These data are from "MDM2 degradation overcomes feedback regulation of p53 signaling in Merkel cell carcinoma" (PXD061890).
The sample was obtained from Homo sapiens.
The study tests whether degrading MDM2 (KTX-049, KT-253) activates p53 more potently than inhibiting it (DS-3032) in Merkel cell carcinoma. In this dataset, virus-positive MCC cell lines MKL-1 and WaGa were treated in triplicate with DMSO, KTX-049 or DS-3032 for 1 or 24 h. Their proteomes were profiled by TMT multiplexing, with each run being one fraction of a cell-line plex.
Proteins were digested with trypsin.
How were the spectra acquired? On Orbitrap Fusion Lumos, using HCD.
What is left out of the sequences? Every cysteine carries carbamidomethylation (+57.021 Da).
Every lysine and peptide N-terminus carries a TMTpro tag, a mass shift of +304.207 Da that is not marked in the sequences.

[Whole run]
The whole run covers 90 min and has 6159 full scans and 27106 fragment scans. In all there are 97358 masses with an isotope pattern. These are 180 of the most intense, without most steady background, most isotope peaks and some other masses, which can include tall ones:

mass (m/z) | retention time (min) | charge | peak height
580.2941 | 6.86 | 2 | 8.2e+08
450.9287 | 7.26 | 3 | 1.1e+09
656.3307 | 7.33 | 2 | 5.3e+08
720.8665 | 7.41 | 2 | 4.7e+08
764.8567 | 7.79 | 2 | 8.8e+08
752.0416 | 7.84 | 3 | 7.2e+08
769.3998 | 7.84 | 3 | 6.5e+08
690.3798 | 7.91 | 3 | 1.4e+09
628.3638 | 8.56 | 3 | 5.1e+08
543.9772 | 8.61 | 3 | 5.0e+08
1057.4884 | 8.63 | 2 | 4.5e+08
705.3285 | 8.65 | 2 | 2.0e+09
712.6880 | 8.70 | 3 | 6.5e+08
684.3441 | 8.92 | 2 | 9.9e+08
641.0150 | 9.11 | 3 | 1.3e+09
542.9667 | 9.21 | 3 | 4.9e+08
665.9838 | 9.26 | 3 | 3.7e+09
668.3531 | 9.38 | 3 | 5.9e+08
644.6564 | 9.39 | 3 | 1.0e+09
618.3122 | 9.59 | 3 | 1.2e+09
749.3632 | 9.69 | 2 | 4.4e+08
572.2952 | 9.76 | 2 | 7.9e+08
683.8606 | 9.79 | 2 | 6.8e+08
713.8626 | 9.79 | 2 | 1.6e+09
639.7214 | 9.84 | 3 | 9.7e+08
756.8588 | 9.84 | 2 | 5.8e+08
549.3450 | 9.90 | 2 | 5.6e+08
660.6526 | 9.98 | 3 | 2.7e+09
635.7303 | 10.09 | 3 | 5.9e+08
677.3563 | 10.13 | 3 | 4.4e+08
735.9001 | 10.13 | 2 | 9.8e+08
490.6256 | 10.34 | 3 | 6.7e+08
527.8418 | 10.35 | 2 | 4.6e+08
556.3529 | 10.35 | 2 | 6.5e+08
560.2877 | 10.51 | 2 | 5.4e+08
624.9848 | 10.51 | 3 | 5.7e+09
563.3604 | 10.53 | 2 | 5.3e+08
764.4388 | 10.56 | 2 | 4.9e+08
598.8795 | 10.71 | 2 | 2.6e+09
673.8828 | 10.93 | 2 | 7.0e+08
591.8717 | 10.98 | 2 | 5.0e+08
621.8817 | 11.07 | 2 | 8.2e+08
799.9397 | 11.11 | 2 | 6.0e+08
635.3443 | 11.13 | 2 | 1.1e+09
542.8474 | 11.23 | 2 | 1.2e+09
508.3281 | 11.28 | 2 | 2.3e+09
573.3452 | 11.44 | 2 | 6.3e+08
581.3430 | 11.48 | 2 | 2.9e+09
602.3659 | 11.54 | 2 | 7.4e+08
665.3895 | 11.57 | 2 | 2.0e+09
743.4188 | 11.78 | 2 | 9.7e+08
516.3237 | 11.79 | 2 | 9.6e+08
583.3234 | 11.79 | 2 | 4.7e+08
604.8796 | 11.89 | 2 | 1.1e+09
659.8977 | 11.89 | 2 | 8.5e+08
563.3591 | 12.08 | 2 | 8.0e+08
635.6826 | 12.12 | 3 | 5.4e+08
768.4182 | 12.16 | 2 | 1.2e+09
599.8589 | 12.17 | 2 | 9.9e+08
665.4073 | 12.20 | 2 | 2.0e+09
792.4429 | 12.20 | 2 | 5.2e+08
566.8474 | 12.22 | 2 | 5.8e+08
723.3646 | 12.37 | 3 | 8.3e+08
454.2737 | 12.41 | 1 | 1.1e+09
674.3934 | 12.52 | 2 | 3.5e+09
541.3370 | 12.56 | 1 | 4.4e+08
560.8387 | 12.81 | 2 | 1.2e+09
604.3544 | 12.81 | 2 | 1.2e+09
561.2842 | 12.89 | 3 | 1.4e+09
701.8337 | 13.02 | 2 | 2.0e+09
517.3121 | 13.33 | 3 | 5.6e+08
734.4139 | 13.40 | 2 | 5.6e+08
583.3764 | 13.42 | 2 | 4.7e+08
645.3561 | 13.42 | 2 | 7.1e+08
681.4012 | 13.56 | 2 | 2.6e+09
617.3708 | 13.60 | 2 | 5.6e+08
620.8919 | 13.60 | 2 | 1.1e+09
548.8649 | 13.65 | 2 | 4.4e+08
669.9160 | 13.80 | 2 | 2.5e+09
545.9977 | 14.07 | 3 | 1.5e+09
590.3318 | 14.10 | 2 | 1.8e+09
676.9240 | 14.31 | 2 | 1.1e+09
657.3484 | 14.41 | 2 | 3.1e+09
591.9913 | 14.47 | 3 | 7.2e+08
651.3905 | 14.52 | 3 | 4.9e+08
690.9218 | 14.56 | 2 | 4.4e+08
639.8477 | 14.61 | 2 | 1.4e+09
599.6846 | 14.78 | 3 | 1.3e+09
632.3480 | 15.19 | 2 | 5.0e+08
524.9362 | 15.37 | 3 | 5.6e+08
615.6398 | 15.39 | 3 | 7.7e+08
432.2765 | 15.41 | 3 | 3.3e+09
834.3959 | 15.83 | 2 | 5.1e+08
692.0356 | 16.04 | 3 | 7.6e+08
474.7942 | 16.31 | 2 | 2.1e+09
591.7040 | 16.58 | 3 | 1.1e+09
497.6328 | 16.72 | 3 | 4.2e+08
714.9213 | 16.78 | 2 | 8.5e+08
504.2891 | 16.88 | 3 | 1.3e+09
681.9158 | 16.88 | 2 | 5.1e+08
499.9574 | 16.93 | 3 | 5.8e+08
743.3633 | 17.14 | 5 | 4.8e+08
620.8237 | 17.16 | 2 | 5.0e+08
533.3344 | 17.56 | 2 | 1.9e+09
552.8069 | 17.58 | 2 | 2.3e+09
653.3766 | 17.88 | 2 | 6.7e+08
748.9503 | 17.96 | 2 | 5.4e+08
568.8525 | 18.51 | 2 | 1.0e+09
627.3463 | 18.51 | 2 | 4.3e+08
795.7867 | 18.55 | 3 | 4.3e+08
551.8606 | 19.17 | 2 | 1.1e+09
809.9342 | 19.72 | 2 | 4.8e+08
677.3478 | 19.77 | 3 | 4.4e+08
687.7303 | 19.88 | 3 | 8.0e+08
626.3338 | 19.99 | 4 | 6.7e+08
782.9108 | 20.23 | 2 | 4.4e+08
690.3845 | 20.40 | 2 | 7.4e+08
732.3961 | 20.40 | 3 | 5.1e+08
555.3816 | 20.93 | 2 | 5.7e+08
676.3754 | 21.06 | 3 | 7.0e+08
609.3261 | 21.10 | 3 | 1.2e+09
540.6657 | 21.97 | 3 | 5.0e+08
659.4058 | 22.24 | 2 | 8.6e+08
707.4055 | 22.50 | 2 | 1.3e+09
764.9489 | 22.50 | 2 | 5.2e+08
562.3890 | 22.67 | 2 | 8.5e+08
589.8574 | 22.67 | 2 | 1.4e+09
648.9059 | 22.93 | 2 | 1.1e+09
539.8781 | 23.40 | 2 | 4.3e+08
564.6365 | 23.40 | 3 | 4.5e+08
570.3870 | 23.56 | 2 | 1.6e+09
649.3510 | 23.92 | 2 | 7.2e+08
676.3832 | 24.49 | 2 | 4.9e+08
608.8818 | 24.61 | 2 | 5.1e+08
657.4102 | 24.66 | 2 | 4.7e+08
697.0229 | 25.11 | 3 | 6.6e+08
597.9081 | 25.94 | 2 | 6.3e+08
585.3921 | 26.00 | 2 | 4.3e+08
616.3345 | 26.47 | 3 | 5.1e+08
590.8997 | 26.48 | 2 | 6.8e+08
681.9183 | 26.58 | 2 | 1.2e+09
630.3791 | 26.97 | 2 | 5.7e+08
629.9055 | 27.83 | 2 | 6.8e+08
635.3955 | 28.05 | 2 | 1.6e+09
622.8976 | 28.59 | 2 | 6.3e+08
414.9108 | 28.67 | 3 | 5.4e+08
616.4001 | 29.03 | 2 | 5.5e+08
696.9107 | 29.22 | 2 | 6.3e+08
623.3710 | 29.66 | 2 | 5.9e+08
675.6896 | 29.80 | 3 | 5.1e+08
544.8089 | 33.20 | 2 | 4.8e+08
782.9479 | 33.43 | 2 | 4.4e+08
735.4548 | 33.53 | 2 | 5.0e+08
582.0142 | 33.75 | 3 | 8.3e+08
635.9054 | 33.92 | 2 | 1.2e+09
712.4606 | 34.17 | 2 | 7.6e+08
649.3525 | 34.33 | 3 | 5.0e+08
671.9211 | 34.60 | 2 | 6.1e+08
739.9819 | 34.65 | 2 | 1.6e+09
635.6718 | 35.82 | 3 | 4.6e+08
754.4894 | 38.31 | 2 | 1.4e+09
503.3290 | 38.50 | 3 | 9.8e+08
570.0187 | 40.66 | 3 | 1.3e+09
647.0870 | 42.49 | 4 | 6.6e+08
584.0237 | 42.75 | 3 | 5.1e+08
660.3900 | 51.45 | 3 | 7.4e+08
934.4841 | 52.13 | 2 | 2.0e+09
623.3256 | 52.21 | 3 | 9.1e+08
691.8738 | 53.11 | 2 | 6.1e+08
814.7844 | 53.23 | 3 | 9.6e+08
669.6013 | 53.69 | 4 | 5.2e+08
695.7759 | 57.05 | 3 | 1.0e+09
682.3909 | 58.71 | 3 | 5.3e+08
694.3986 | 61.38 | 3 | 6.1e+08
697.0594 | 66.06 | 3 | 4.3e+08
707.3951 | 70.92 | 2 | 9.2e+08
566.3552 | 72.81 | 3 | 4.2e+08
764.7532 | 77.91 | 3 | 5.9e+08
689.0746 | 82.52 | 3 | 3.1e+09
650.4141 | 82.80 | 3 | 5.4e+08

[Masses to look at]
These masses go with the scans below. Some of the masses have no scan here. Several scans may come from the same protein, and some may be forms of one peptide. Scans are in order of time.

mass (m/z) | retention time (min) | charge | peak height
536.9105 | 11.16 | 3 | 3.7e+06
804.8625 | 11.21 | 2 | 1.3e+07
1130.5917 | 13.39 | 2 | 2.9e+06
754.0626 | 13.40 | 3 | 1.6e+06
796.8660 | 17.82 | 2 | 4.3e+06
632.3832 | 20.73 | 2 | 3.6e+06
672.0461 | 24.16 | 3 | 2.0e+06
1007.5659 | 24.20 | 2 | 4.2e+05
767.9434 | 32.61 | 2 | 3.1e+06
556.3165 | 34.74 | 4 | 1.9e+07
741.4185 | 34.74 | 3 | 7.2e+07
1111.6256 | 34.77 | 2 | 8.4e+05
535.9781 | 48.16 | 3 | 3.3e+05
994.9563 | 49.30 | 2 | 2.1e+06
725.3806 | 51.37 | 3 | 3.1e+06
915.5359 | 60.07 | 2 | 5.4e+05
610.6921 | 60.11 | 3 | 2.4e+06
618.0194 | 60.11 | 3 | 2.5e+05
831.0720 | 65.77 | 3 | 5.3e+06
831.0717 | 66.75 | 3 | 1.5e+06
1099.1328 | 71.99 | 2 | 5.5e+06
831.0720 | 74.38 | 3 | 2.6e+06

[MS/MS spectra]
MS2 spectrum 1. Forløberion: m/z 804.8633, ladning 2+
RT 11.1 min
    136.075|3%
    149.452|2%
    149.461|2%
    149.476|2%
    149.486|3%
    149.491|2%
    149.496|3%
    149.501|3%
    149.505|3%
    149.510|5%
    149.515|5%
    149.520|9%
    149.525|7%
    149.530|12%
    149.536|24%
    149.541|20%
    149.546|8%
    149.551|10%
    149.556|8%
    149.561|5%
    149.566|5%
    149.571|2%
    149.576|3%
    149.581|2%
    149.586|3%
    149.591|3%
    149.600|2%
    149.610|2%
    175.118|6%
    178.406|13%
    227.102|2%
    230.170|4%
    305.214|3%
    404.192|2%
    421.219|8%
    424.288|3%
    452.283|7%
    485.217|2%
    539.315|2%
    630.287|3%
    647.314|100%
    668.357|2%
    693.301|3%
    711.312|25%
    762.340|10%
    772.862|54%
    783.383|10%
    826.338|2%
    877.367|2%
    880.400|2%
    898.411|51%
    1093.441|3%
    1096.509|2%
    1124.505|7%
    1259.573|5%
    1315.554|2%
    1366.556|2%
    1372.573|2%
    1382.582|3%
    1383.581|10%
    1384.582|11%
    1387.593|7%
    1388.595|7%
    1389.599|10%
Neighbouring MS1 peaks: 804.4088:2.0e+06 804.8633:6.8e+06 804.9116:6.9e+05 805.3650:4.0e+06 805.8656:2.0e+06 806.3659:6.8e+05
Shortlist: {"FSEDDPEYM(ox)R": 0.99}
From: Beta-adducin (ADD2, P35612)
Assignments:
136.075	imm Y
175.118	y1
305.214	whole tag
421.219	y3-CH4SO
424.288	a1
452.283	b1
485.217	y3
539.315	b2
647.314	y5-CH4SO
668.357	b3
693.301	y5-H2O
711.312	y5
762.340	y6-CH4SO
772.862	prec-CH4SO(2+)
783.383	b4
826.338	y6
877.367	y7-CH4SO
880.400	b5-H2O
898.411	b5
1093.441	y9-CH4SO
1096.509	a7
1124.505	b7

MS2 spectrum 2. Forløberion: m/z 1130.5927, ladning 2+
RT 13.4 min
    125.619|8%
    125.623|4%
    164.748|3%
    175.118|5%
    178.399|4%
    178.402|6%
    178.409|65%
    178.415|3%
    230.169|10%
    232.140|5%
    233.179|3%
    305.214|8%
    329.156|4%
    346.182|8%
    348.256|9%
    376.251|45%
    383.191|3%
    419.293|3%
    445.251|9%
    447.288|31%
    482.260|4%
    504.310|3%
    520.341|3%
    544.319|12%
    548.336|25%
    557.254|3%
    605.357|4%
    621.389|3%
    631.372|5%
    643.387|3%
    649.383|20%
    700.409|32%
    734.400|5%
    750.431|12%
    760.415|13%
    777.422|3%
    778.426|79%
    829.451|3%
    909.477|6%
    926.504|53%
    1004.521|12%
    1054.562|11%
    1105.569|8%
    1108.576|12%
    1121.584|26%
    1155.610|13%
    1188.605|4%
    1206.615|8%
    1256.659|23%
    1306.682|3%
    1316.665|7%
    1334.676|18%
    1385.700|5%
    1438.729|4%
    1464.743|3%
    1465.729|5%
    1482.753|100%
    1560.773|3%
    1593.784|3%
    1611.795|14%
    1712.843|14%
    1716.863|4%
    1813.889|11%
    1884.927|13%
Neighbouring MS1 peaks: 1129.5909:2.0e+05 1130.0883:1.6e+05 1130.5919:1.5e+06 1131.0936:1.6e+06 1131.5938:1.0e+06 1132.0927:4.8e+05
Shortlist: {"AATTEPETTQPEGVVVNGR": 0.99}
From: Beta-adducin (ADD2, P35612)
Assignments:
175.118	y1
232.140	y2
305.214	whole tag
329.156	y3-NH3
346.182	y3
348.256	a1
376.251	b1
383.191	int(PEGV)
419.293	a2
445.251	y4
447.288	b2
482.260	int(PEGVV)
520.341	a3
544.319	y5
548.336	b3
557.254	int(PETTQ)
621.389	a4
631.372	b4-H2O
643.387	y6
649.383	b4
700.409	y7
750.431	a5
760.415	b5-H2O
778.426	b5
829.451	y8
909.477	y9-NH3
926.504	y9
1004.521	b7
1054.562	y10
1105.569	b8
1121.584	prec-H2O(2+)
1155.610	y11
1188.605	b9-H2O
1206.615	b9
1256.659	y12
1306.682	a10
1316.665	b10-H2O
1334.676	b10
1385.700	y13
1464.743	y14-H2O
1465.729	y14-NH3
1482.753	y14
1560.773	b12
1593.784	y15-H2O
1611.795	y15
1712.843	y16
1716.863	b14
1813.889	y17
1884.927	y18

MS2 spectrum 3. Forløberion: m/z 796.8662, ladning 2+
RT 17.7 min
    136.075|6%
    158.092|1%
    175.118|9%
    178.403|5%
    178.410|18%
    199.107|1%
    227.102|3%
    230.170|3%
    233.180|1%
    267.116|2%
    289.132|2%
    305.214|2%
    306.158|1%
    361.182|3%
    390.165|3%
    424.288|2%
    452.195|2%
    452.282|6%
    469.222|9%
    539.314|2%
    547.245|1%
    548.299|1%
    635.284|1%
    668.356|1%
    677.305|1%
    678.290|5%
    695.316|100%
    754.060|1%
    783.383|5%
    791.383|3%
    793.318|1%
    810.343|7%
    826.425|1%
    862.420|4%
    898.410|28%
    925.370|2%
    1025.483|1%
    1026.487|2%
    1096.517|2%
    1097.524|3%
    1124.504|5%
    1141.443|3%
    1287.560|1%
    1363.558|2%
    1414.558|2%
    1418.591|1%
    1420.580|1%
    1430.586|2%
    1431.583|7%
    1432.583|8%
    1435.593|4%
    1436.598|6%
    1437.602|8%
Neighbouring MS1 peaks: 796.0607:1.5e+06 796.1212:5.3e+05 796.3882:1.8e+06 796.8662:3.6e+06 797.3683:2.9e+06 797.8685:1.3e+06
Against scan 1, the neutral mass is about 15.99 Da lighter. Shared peaks include scan 1's b1, b2, b3, b4, b5, b7 and y1. Shifted by that mass: scan 1's y3 to 469.222, y5 to 695.316, y6 to 810.343.
Shortlist: {"FSEDDPEYMR": 0.99}
From: Beta-adducin (ADD2, P35612)
Assignments:
136.075	imm Y
158.092	y1-NH3
175.118	y1
199.107	int(PE-CO)
227.102	int(PE)
289.132	y2-NH3
305.214	whole tag
306.158	y2
390.165	int(PEY)
424.288	a1
452.195	y3-NH3
452.282	b1
469.222	y3
539.314	b2
668.356	b3
677.305	y5-H2O
678.290	y5-NH3
695.316	y5
783.383	b4
793.318	y6-NH3
810.343	y6
898.410	b5
925.370	y7
1124.504	b7
1141.443	y9
1287.560	b8

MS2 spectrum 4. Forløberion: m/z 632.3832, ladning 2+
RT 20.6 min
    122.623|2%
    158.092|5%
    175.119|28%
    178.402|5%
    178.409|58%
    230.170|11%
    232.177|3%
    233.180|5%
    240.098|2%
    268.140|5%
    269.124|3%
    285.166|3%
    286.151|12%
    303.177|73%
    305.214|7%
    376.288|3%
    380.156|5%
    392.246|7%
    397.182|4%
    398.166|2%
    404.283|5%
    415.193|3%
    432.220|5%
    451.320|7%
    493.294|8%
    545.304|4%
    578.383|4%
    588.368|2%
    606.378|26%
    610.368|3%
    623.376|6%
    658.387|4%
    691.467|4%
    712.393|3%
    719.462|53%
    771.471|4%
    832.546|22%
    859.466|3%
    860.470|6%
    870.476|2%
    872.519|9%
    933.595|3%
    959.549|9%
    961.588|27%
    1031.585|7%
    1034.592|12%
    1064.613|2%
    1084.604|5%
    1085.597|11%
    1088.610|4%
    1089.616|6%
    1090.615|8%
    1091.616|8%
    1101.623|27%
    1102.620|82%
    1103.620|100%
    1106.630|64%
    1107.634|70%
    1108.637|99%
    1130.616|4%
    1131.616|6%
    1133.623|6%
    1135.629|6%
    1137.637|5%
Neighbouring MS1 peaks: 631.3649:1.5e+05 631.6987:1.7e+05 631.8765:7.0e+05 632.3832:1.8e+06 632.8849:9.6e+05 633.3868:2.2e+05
Shortlist: {"STLLIEQR": 0.99}
From: Protein Shroom3 (SHROOM3, Q8TF72)
Assignments:
158.092	y1-NH3
175.119	y1
285.166	y2-H2O
286.151	y2-NH3
303.177	y2
305.214	whole tag
392.246	b1
415.193	y3-NH3
432.220	y3
493.294	b2
545.304	y4
578.383	a3
588.368	b3-H2O
606.378	b3
623.376	prec-H2O(2+)
658.387	y5
691.467	a4
719.462	b4
771.471	y6
832.546	b5
872.519	y7
933.595	a6
961.588	b6

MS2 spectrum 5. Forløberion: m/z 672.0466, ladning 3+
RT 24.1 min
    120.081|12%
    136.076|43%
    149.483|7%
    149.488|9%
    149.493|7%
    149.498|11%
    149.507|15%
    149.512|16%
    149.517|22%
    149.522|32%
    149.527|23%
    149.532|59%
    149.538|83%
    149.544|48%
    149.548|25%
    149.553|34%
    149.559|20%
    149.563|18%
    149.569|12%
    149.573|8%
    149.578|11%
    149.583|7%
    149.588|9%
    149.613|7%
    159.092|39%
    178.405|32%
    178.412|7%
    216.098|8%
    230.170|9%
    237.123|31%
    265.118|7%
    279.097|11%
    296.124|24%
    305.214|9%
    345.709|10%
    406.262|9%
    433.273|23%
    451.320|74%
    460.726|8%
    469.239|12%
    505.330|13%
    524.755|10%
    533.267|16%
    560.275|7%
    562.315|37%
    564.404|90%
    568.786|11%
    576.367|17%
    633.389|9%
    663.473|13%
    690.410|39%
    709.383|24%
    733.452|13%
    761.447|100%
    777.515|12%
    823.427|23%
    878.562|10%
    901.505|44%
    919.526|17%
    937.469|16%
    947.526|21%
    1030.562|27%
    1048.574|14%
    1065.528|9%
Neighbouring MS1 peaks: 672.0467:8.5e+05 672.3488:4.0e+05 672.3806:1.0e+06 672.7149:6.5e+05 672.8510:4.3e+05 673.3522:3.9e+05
Shortlist: {"QEFNNQATNVIK": 0.99}
From: Centrosomal protein of 152 kDa (CEP152, O94986)
Assignments:
120.081	imm F
305.214	whole tag
433.273	b1
451.320	y1
562.315	b2
564.404	y2
663.473	y3
709.383	b3
777.515	y4
823.427	b4
878.562	y5
937.469	b5
1065.528	b6

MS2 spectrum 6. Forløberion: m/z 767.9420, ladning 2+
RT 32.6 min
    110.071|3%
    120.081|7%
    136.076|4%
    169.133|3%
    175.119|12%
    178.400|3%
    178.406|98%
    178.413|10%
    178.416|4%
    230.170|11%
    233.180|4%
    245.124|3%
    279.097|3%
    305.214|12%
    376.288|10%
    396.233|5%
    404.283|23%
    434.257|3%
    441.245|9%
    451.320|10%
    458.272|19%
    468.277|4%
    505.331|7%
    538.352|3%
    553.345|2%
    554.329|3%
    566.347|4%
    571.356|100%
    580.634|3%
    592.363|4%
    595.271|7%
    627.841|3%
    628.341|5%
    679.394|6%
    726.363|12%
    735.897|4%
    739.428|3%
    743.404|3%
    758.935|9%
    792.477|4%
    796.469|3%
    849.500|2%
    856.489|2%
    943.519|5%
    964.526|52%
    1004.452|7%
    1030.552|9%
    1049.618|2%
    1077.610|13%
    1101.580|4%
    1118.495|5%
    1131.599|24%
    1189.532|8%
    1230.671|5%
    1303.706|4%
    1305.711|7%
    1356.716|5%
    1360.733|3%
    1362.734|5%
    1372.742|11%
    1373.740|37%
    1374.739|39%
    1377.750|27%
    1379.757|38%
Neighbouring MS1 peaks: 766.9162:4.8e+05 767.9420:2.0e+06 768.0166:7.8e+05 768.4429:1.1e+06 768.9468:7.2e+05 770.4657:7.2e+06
Shortlist: {"VTSSLGDIPVSR": 0.99}
From: ADP-ribosylation factor-binding protein GGA2 (GGA2, Q9UJY4)
Assignments:
175.119	y1
245.124	y2-NH3
305.214	whole tag
376.288	a1
404.283	b1
441.245	y4-NH3
458.272	y4
505.331	b2
553.345	y5-H2O
554.329	y5-NH3
571.356	y5
592.363	b3
679.394	b4
743.404	y7
758.935	prec-H2O(2+)
792.477	b5
849.500	b6
856.489	y8
943.519	y9
964.526	b7
1030.552	y10
1049.618	a8
1077.610	b8
1131.599	y11

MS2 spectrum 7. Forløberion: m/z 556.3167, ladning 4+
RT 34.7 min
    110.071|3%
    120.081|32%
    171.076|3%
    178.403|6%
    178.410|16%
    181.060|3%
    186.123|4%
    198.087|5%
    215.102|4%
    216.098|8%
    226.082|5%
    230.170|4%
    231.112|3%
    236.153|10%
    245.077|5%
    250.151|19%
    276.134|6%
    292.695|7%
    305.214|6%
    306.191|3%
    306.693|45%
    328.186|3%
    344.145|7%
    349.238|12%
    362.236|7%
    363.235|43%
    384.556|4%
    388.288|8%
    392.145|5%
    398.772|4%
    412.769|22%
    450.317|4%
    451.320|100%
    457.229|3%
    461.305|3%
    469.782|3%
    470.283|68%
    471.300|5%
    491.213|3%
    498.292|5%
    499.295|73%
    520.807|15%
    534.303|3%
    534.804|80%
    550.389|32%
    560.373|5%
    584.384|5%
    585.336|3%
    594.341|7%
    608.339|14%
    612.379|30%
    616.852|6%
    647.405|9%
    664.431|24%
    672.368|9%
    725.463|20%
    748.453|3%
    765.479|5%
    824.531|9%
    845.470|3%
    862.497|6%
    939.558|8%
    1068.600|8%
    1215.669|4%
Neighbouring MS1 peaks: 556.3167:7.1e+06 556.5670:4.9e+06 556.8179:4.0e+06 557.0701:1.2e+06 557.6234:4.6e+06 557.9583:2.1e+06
Shortlist: {"GHIIVDEFQNTNVK": 0.99}
From: Glutathione reductase, mitochondrial (GSR, P00390)
Assignments:
110.071	imm H
120.081	imm F
198.087	int(NT-H2O)
215.102	int(VD)
216.098	int(NT)
245.077	int(DE)
250.151	b2(2+)
276.134	int(FQ)
305.214	whole tag
306.693	b3(2+)
328.186	int(IVD)
344.145	int(VDE)
362.236	b1
363.235	b4(2+)
392.145	int(DEF)
412.769	b5(2+)
451.320	y1
457.229	int(IVDE)
470.283	b6(2+)
471.300	a2
491.213	int(VDEF)
499.295	b2
534.804	b7(2+)
550.389	y2
584.384	a3
608.339	b8(2+)
612.379	b3
647.405	y3-NH3
664.431	y3
672.368	b9(2+)
725.463	b4
748.453	y4-NH3
765.479	y4
824.531	b5
939.558	b6
1068.600	b7
1215.669	b8

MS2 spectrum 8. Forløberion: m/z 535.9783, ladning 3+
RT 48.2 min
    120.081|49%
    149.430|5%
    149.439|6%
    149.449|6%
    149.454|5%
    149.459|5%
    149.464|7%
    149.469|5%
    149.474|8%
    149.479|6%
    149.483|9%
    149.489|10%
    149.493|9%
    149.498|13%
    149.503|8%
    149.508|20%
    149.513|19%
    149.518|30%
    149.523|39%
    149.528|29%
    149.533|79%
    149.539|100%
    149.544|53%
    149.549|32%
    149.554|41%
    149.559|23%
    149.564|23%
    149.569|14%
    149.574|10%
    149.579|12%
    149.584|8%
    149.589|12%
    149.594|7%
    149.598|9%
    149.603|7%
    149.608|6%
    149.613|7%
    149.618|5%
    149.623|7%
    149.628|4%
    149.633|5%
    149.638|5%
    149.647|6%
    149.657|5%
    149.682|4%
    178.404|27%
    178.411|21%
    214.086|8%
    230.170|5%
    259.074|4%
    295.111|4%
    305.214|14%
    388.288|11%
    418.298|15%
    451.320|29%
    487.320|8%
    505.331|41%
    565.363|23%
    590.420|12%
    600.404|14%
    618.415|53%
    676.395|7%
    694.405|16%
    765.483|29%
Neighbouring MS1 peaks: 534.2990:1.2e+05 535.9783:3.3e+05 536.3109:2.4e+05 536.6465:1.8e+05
Shortlist: {"LSIFM(ox)ENK": 0.99}
From: Kinesin-associated protein 3 (KIFAP3, Q92845)
Assignments:
120.081	imm F
305.214	whole tag
418.298	b1
451.320	y1
487.320	b2-H2O
505.331	b2
565.363	y2
590.420	a3
600.404	b3-H2O
618.415	b3
676.395	y3-H2O
694.405	y3
765.483	b4

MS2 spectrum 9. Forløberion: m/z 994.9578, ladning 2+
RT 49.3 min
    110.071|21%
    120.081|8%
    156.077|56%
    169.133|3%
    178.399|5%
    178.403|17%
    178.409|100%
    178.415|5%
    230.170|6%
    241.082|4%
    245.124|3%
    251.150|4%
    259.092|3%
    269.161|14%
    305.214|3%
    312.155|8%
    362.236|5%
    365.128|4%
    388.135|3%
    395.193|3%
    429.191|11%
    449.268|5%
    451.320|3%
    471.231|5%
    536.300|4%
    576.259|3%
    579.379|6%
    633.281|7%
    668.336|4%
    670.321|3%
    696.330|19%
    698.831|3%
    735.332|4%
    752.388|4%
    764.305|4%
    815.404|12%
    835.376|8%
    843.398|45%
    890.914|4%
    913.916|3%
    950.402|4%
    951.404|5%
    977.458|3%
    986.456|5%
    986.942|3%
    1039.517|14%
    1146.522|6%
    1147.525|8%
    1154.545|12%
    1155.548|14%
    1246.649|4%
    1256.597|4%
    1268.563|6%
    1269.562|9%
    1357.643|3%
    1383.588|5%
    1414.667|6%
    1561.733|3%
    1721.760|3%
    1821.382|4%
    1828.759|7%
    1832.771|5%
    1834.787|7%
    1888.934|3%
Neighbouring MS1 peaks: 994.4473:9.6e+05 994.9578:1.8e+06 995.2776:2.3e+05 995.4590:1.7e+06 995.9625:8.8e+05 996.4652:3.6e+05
Shortlist: {"GSSCFPVDTTGFCLH": 0.99}
From: Beta-adducin (ADD2, P35612)
Assignments:
110.071	imm H
120.081	imm F
156.077	y1
251.150	y2-H2O
269.161	y2
305.214	whole tag
312.155	int(PVD)
362.236	b1
365.128	int(GFC)
429.191	y3
449.268	b2
536.300	b3
576.259	y4
633.281	y5
668.336	a4
696.330	b4
815.404	a5
835.376	y7
843.398	b5
950.402	y8
951.404	y8 13C
986.456	prec-NH3(2+)
1039.517	b7
1146.522	y10
1147.525	y10 13C
1154.545	b8
1155.548	b8 13C

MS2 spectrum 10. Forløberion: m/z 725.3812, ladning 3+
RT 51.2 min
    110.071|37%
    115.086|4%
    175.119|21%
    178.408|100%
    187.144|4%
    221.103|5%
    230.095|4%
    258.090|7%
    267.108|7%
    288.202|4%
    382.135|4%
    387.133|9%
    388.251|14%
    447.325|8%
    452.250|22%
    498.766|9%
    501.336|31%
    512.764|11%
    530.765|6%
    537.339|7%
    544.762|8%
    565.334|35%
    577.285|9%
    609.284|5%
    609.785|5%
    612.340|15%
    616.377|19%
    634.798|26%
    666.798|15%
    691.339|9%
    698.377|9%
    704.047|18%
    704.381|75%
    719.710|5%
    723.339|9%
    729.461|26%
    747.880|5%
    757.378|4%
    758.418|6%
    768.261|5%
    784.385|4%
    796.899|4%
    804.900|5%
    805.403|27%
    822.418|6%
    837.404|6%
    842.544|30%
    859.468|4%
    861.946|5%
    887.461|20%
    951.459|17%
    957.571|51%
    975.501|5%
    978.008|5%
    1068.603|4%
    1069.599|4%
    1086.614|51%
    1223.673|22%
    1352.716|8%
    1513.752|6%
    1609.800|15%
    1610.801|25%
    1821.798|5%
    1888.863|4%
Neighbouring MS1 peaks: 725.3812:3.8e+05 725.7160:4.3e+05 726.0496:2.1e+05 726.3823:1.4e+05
Shortlist: {"M(ox)IPCEHEDLLNITLR": 0.99}
From: Kinesin-associated protein 3 (KIFAP3, Q92845)
Assignments:
110.071	imm H
175.119	y1
230.095	int(PC-CO)
258.090	int(PC)
267.108	int(EH)
288.202	y2
382.135	int(HED)
387.133	int(PCE)
452.250	b1
501.336	b2-CH4SO
537.339	a2
544.762	b6(2+)
565.334	b2
609.284	b7(2+)
609.785	b7(2+) 13C
612.340	y10(2+)
616.377	y5
666.798	b8(2+)
704.047	prec-CH4SO(3+)
719.710	prec-NH3(3+)
723.339	b9(2+)
729.461	y6
758.418	b4-CH4SO
768.261	int(PCEHED)
805.403	y13(2+)
822.418	b4
842.544	y7
861.946	y14(2+)
887.461	b5-CH4SO
951.459	b5
957.571	y8
1068.603	y9-H2O
1069.599	y9-H2O 13C
1086.614	y9
1223.673	y10
1352.716	y11
1609.800	y13
1610.801	y13 13C

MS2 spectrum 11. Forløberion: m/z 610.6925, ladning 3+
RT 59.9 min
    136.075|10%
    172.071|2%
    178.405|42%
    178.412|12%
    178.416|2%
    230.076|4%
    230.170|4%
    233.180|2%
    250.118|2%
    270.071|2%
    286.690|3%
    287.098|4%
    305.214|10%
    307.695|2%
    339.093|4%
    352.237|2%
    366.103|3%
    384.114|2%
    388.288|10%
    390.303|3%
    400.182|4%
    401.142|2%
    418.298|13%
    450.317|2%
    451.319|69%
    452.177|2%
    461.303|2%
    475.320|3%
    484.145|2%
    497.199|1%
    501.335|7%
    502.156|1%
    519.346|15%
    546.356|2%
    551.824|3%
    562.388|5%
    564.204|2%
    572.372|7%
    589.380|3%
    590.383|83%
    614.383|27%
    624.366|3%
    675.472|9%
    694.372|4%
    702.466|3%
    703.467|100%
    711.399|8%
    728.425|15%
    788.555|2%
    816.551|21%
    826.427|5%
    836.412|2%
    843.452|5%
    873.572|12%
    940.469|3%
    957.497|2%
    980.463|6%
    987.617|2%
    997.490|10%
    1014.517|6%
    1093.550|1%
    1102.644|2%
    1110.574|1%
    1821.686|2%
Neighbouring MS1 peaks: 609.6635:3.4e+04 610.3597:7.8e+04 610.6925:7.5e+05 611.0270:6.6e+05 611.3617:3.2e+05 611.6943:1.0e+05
Shortlist: {"LTALLGNDNYK": 0.99}
From: Kinesin-associated protein 3 (KIFAP3, Q92845)
Assignments:
136.075	imm Y
172.071	int(GN)
230.076	int(ND)
287.098	int(GND)
305.214	whole tag
307.695	y2(2+)
390.303	a1
400.182	int(LGND)
401.142	int(GNDN)
418.298	b1
451.319	y1
501.335	b2-H2O
519.346	b2
562.388	a3
572.372	b3-H2O
590.383	b3
614.383	y2
675.472	a4
703.467	b4
711.399	y3-NH3
728.425	y3
788.555	a5
816.551	b5
826.427	y4-NH3
843.452	y4
873.572	b6
940.469	y5-NH3
957.497	y5
987.617	b7
997.490	y6-NH3
1014.517	y6
1102.644	b8
1110.574	y7-NH3

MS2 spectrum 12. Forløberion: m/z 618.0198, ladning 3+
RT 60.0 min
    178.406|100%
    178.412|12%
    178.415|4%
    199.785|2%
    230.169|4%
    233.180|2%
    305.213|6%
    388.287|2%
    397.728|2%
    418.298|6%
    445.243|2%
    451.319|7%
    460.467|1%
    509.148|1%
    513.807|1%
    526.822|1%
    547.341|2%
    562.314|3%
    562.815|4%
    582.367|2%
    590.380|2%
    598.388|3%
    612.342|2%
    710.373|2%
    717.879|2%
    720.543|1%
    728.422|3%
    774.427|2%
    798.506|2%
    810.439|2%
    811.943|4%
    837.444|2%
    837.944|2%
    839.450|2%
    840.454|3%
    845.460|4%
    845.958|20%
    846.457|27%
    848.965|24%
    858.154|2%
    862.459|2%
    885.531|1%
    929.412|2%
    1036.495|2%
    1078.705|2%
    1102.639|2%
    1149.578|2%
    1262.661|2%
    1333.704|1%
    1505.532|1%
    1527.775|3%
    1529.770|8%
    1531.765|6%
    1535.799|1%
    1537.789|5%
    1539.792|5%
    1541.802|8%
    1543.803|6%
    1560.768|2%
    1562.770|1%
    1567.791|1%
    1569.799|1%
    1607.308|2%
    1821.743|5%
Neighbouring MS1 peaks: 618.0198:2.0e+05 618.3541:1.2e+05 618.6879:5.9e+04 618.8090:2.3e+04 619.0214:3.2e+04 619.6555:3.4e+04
Shortlist: {"LTALLGNDNYK + a sodium ion in place of a proton (+21.982 Da) (site open)": 0.40}
From: Kinesin-associated protein 3 (KIFAP3, Q92845), if the peptide is right
Assignments:
305.213	whole tag
418.298	b1
451.319	y1
590.380	b3
612.342	prec-NH3(3+)
717.879	y10(2+)
728.422	y3
1036.495	y6
1149.578	y7
1262.661	y8
1333.704	y9

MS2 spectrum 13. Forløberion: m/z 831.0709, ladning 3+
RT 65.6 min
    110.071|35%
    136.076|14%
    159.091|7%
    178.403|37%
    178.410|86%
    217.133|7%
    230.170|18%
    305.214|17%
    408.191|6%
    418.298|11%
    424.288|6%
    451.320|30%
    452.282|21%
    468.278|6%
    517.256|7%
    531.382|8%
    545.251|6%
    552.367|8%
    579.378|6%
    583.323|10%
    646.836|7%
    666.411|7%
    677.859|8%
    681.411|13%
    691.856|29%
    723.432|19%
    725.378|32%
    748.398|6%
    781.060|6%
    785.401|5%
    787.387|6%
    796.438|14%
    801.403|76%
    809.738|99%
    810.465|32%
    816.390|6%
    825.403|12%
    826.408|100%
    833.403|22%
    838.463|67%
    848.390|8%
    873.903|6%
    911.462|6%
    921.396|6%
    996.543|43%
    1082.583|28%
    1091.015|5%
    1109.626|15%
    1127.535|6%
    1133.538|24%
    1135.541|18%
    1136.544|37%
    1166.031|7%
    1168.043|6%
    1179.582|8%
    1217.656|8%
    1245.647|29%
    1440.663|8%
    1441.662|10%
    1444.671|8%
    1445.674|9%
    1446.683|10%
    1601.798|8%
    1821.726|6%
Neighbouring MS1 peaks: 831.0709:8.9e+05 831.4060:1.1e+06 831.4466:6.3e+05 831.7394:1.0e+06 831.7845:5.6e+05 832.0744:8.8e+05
Shortlist: {"FMQDPM(ox)EIFVDDETK, carrying a sodium ion in place of a proton (+21.982 Da) at an undetermined site": 0.90}
From: Spliceosome RNA helicase DDX39B (DDX39B, Q13838)
Assignments:
305.214	whole tag
424.288	a1
451.320	y1
452.282	b1
552.367	y2
583.323	b2
646.836	y8(2+)
681.411	y3
796.438	y4
801.403	y11-CH4SO(2+)
809.738	prec-CH4SO(3+)
825.403	prec-NH3(3+)
826.408	b4
833.403	y11(2+)
1135.541	b7-CH4SO
1179.582	y7
1601.798	y11-CH4SO

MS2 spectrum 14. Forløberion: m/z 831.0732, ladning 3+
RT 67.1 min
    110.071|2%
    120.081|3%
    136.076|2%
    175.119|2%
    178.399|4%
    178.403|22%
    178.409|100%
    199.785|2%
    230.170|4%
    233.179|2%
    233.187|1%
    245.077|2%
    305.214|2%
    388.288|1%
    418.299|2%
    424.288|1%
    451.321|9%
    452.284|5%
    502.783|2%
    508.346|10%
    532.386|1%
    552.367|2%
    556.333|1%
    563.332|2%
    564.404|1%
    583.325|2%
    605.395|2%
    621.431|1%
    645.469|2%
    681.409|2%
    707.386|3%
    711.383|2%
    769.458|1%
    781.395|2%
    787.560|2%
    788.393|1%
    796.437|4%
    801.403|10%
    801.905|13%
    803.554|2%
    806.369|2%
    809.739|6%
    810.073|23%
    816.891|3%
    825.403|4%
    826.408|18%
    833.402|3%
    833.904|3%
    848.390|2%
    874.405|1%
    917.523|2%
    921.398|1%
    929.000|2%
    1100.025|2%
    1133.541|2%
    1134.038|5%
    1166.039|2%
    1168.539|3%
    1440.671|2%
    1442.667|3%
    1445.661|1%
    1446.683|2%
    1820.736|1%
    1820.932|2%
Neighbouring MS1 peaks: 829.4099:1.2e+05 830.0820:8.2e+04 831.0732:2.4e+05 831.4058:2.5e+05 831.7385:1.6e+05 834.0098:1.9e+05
The same precursor as scan 13, but 2 min later. The peaks in common include that scan's b1, b2, b4, y1, y2, y3, y4 and y11(2+).
Shortlist: {"FMQDPM(ox)EIFVDDETK and a sodium ion in place of a proton (+21.982 Da), position not fixed by the fragments": 0.90}
From: Spliceosome RNA helicase DDX39B (DDX39B, Q13838)
Assignments:
120.081	imm F
305.214	whole tag
424.288	a1
451.321	y1
452.284	b1
552.367	y2
583.325	b2
681.409	y3
711.383	b3
796.437	y4
801.403	y11-CH4SO(2+)
801.905	y11-CH4SO(2+) 13C
809.739	prec-CH4SO(3+)
825.403	prec-NH3(3+)
826.408	b4
833.402	y11(2+)
833.904	y11(2+) 13C
1442.667	b9-NH3

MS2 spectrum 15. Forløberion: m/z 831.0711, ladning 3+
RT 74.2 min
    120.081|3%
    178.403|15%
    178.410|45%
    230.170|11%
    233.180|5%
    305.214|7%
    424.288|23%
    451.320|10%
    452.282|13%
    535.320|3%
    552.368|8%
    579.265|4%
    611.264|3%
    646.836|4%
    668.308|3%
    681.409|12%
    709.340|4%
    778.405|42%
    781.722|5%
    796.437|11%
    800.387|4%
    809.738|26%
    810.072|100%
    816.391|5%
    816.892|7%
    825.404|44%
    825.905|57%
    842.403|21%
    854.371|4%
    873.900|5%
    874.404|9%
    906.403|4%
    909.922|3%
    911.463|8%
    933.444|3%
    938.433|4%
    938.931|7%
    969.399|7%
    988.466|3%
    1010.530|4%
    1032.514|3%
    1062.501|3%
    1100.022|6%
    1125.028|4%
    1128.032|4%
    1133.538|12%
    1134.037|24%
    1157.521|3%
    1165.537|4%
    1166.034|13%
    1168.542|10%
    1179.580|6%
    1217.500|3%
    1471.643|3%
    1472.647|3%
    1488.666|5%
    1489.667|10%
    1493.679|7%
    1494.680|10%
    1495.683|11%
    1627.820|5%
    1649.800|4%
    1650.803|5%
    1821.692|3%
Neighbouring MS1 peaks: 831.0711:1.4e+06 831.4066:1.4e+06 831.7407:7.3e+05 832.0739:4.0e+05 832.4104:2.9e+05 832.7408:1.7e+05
Shortlist: unknown

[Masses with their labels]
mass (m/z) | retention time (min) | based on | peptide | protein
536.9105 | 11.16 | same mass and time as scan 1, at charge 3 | FSEDDPEYM(ox)R | ADD2
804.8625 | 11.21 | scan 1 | FSEDDPEYM(ox)R | ADD2
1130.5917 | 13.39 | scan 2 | AATTEPETTQPEGVVVNGR | ADD2
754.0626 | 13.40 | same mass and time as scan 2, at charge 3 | AATTEPETTQPEGVVVNGR | ADD2
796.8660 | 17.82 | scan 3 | FSEDDPEYMR | ADD2
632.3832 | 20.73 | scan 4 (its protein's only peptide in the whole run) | STLLIEQR | SHROOM3 (rests on one peptide)
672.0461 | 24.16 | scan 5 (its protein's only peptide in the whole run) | QEFNNQATNVIK | CEP152 (rests on one peptide)
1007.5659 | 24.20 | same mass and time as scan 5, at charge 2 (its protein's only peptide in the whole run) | QEFNNQATNVIK | CEP152 (rests on one peptide)
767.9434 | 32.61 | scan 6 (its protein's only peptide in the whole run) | VTSSLGDIPVSR | GGA2 (rests on one peptide)
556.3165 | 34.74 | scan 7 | GHIIVDEFQNTNVK | GSR
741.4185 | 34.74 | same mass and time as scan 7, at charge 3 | GHIIVDEFQNTNVK | GSR
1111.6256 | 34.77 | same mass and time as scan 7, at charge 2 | GHIIVDEFQNTNVK | GSR
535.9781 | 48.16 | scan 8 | LSIFM(ox)ENK | KIFAP3
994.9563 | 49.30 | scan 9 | GSSCFPVDTTGFCLH | ADD2
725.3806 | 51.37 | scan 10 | M(ox)IPCEHEDLLNITLR | KIFAP3
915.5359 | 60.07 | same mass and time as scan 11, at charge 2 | LTALLGNDNYK | KIFAP3
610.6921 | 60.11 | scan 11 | LTALLGNDNYK | KIFAP3
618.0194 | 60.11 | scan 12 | LTALLGNDNYK plus a sodium ion in place of a proton (+21.982 Da), site not determined (only a guess) | KIFAP3, if the peptide is right
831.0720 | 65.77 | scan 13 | FMQDPM(ox)EIFVDDETK plus a sodium ion in place of a proton (+21.982 Da), site not determined | DDX39B
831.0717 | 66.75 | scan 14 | FMQDPM(ox)EIFVDDETK plus a sodium ion in place of a proton (+21.982 Da), site not determined | DDX39B
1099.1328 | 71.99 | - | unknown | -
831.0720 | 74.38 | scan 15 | unknown | -

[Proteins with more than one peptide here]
- Scans 1, 2, 3 and 9: 3 peptides of Beta-adducin (ADD2, P35612). These scans cover residues 24-33, 198-212 and 634-652 of its 726 residues.
- Scans 8, 10 and 11: 3 peptides of Kinesin-associated protein 3 (KIFAP3, Q92845). These scans cover residues 330-337, 352-366 and 390-400 of its 792 residues. Scan 12 may belong here too.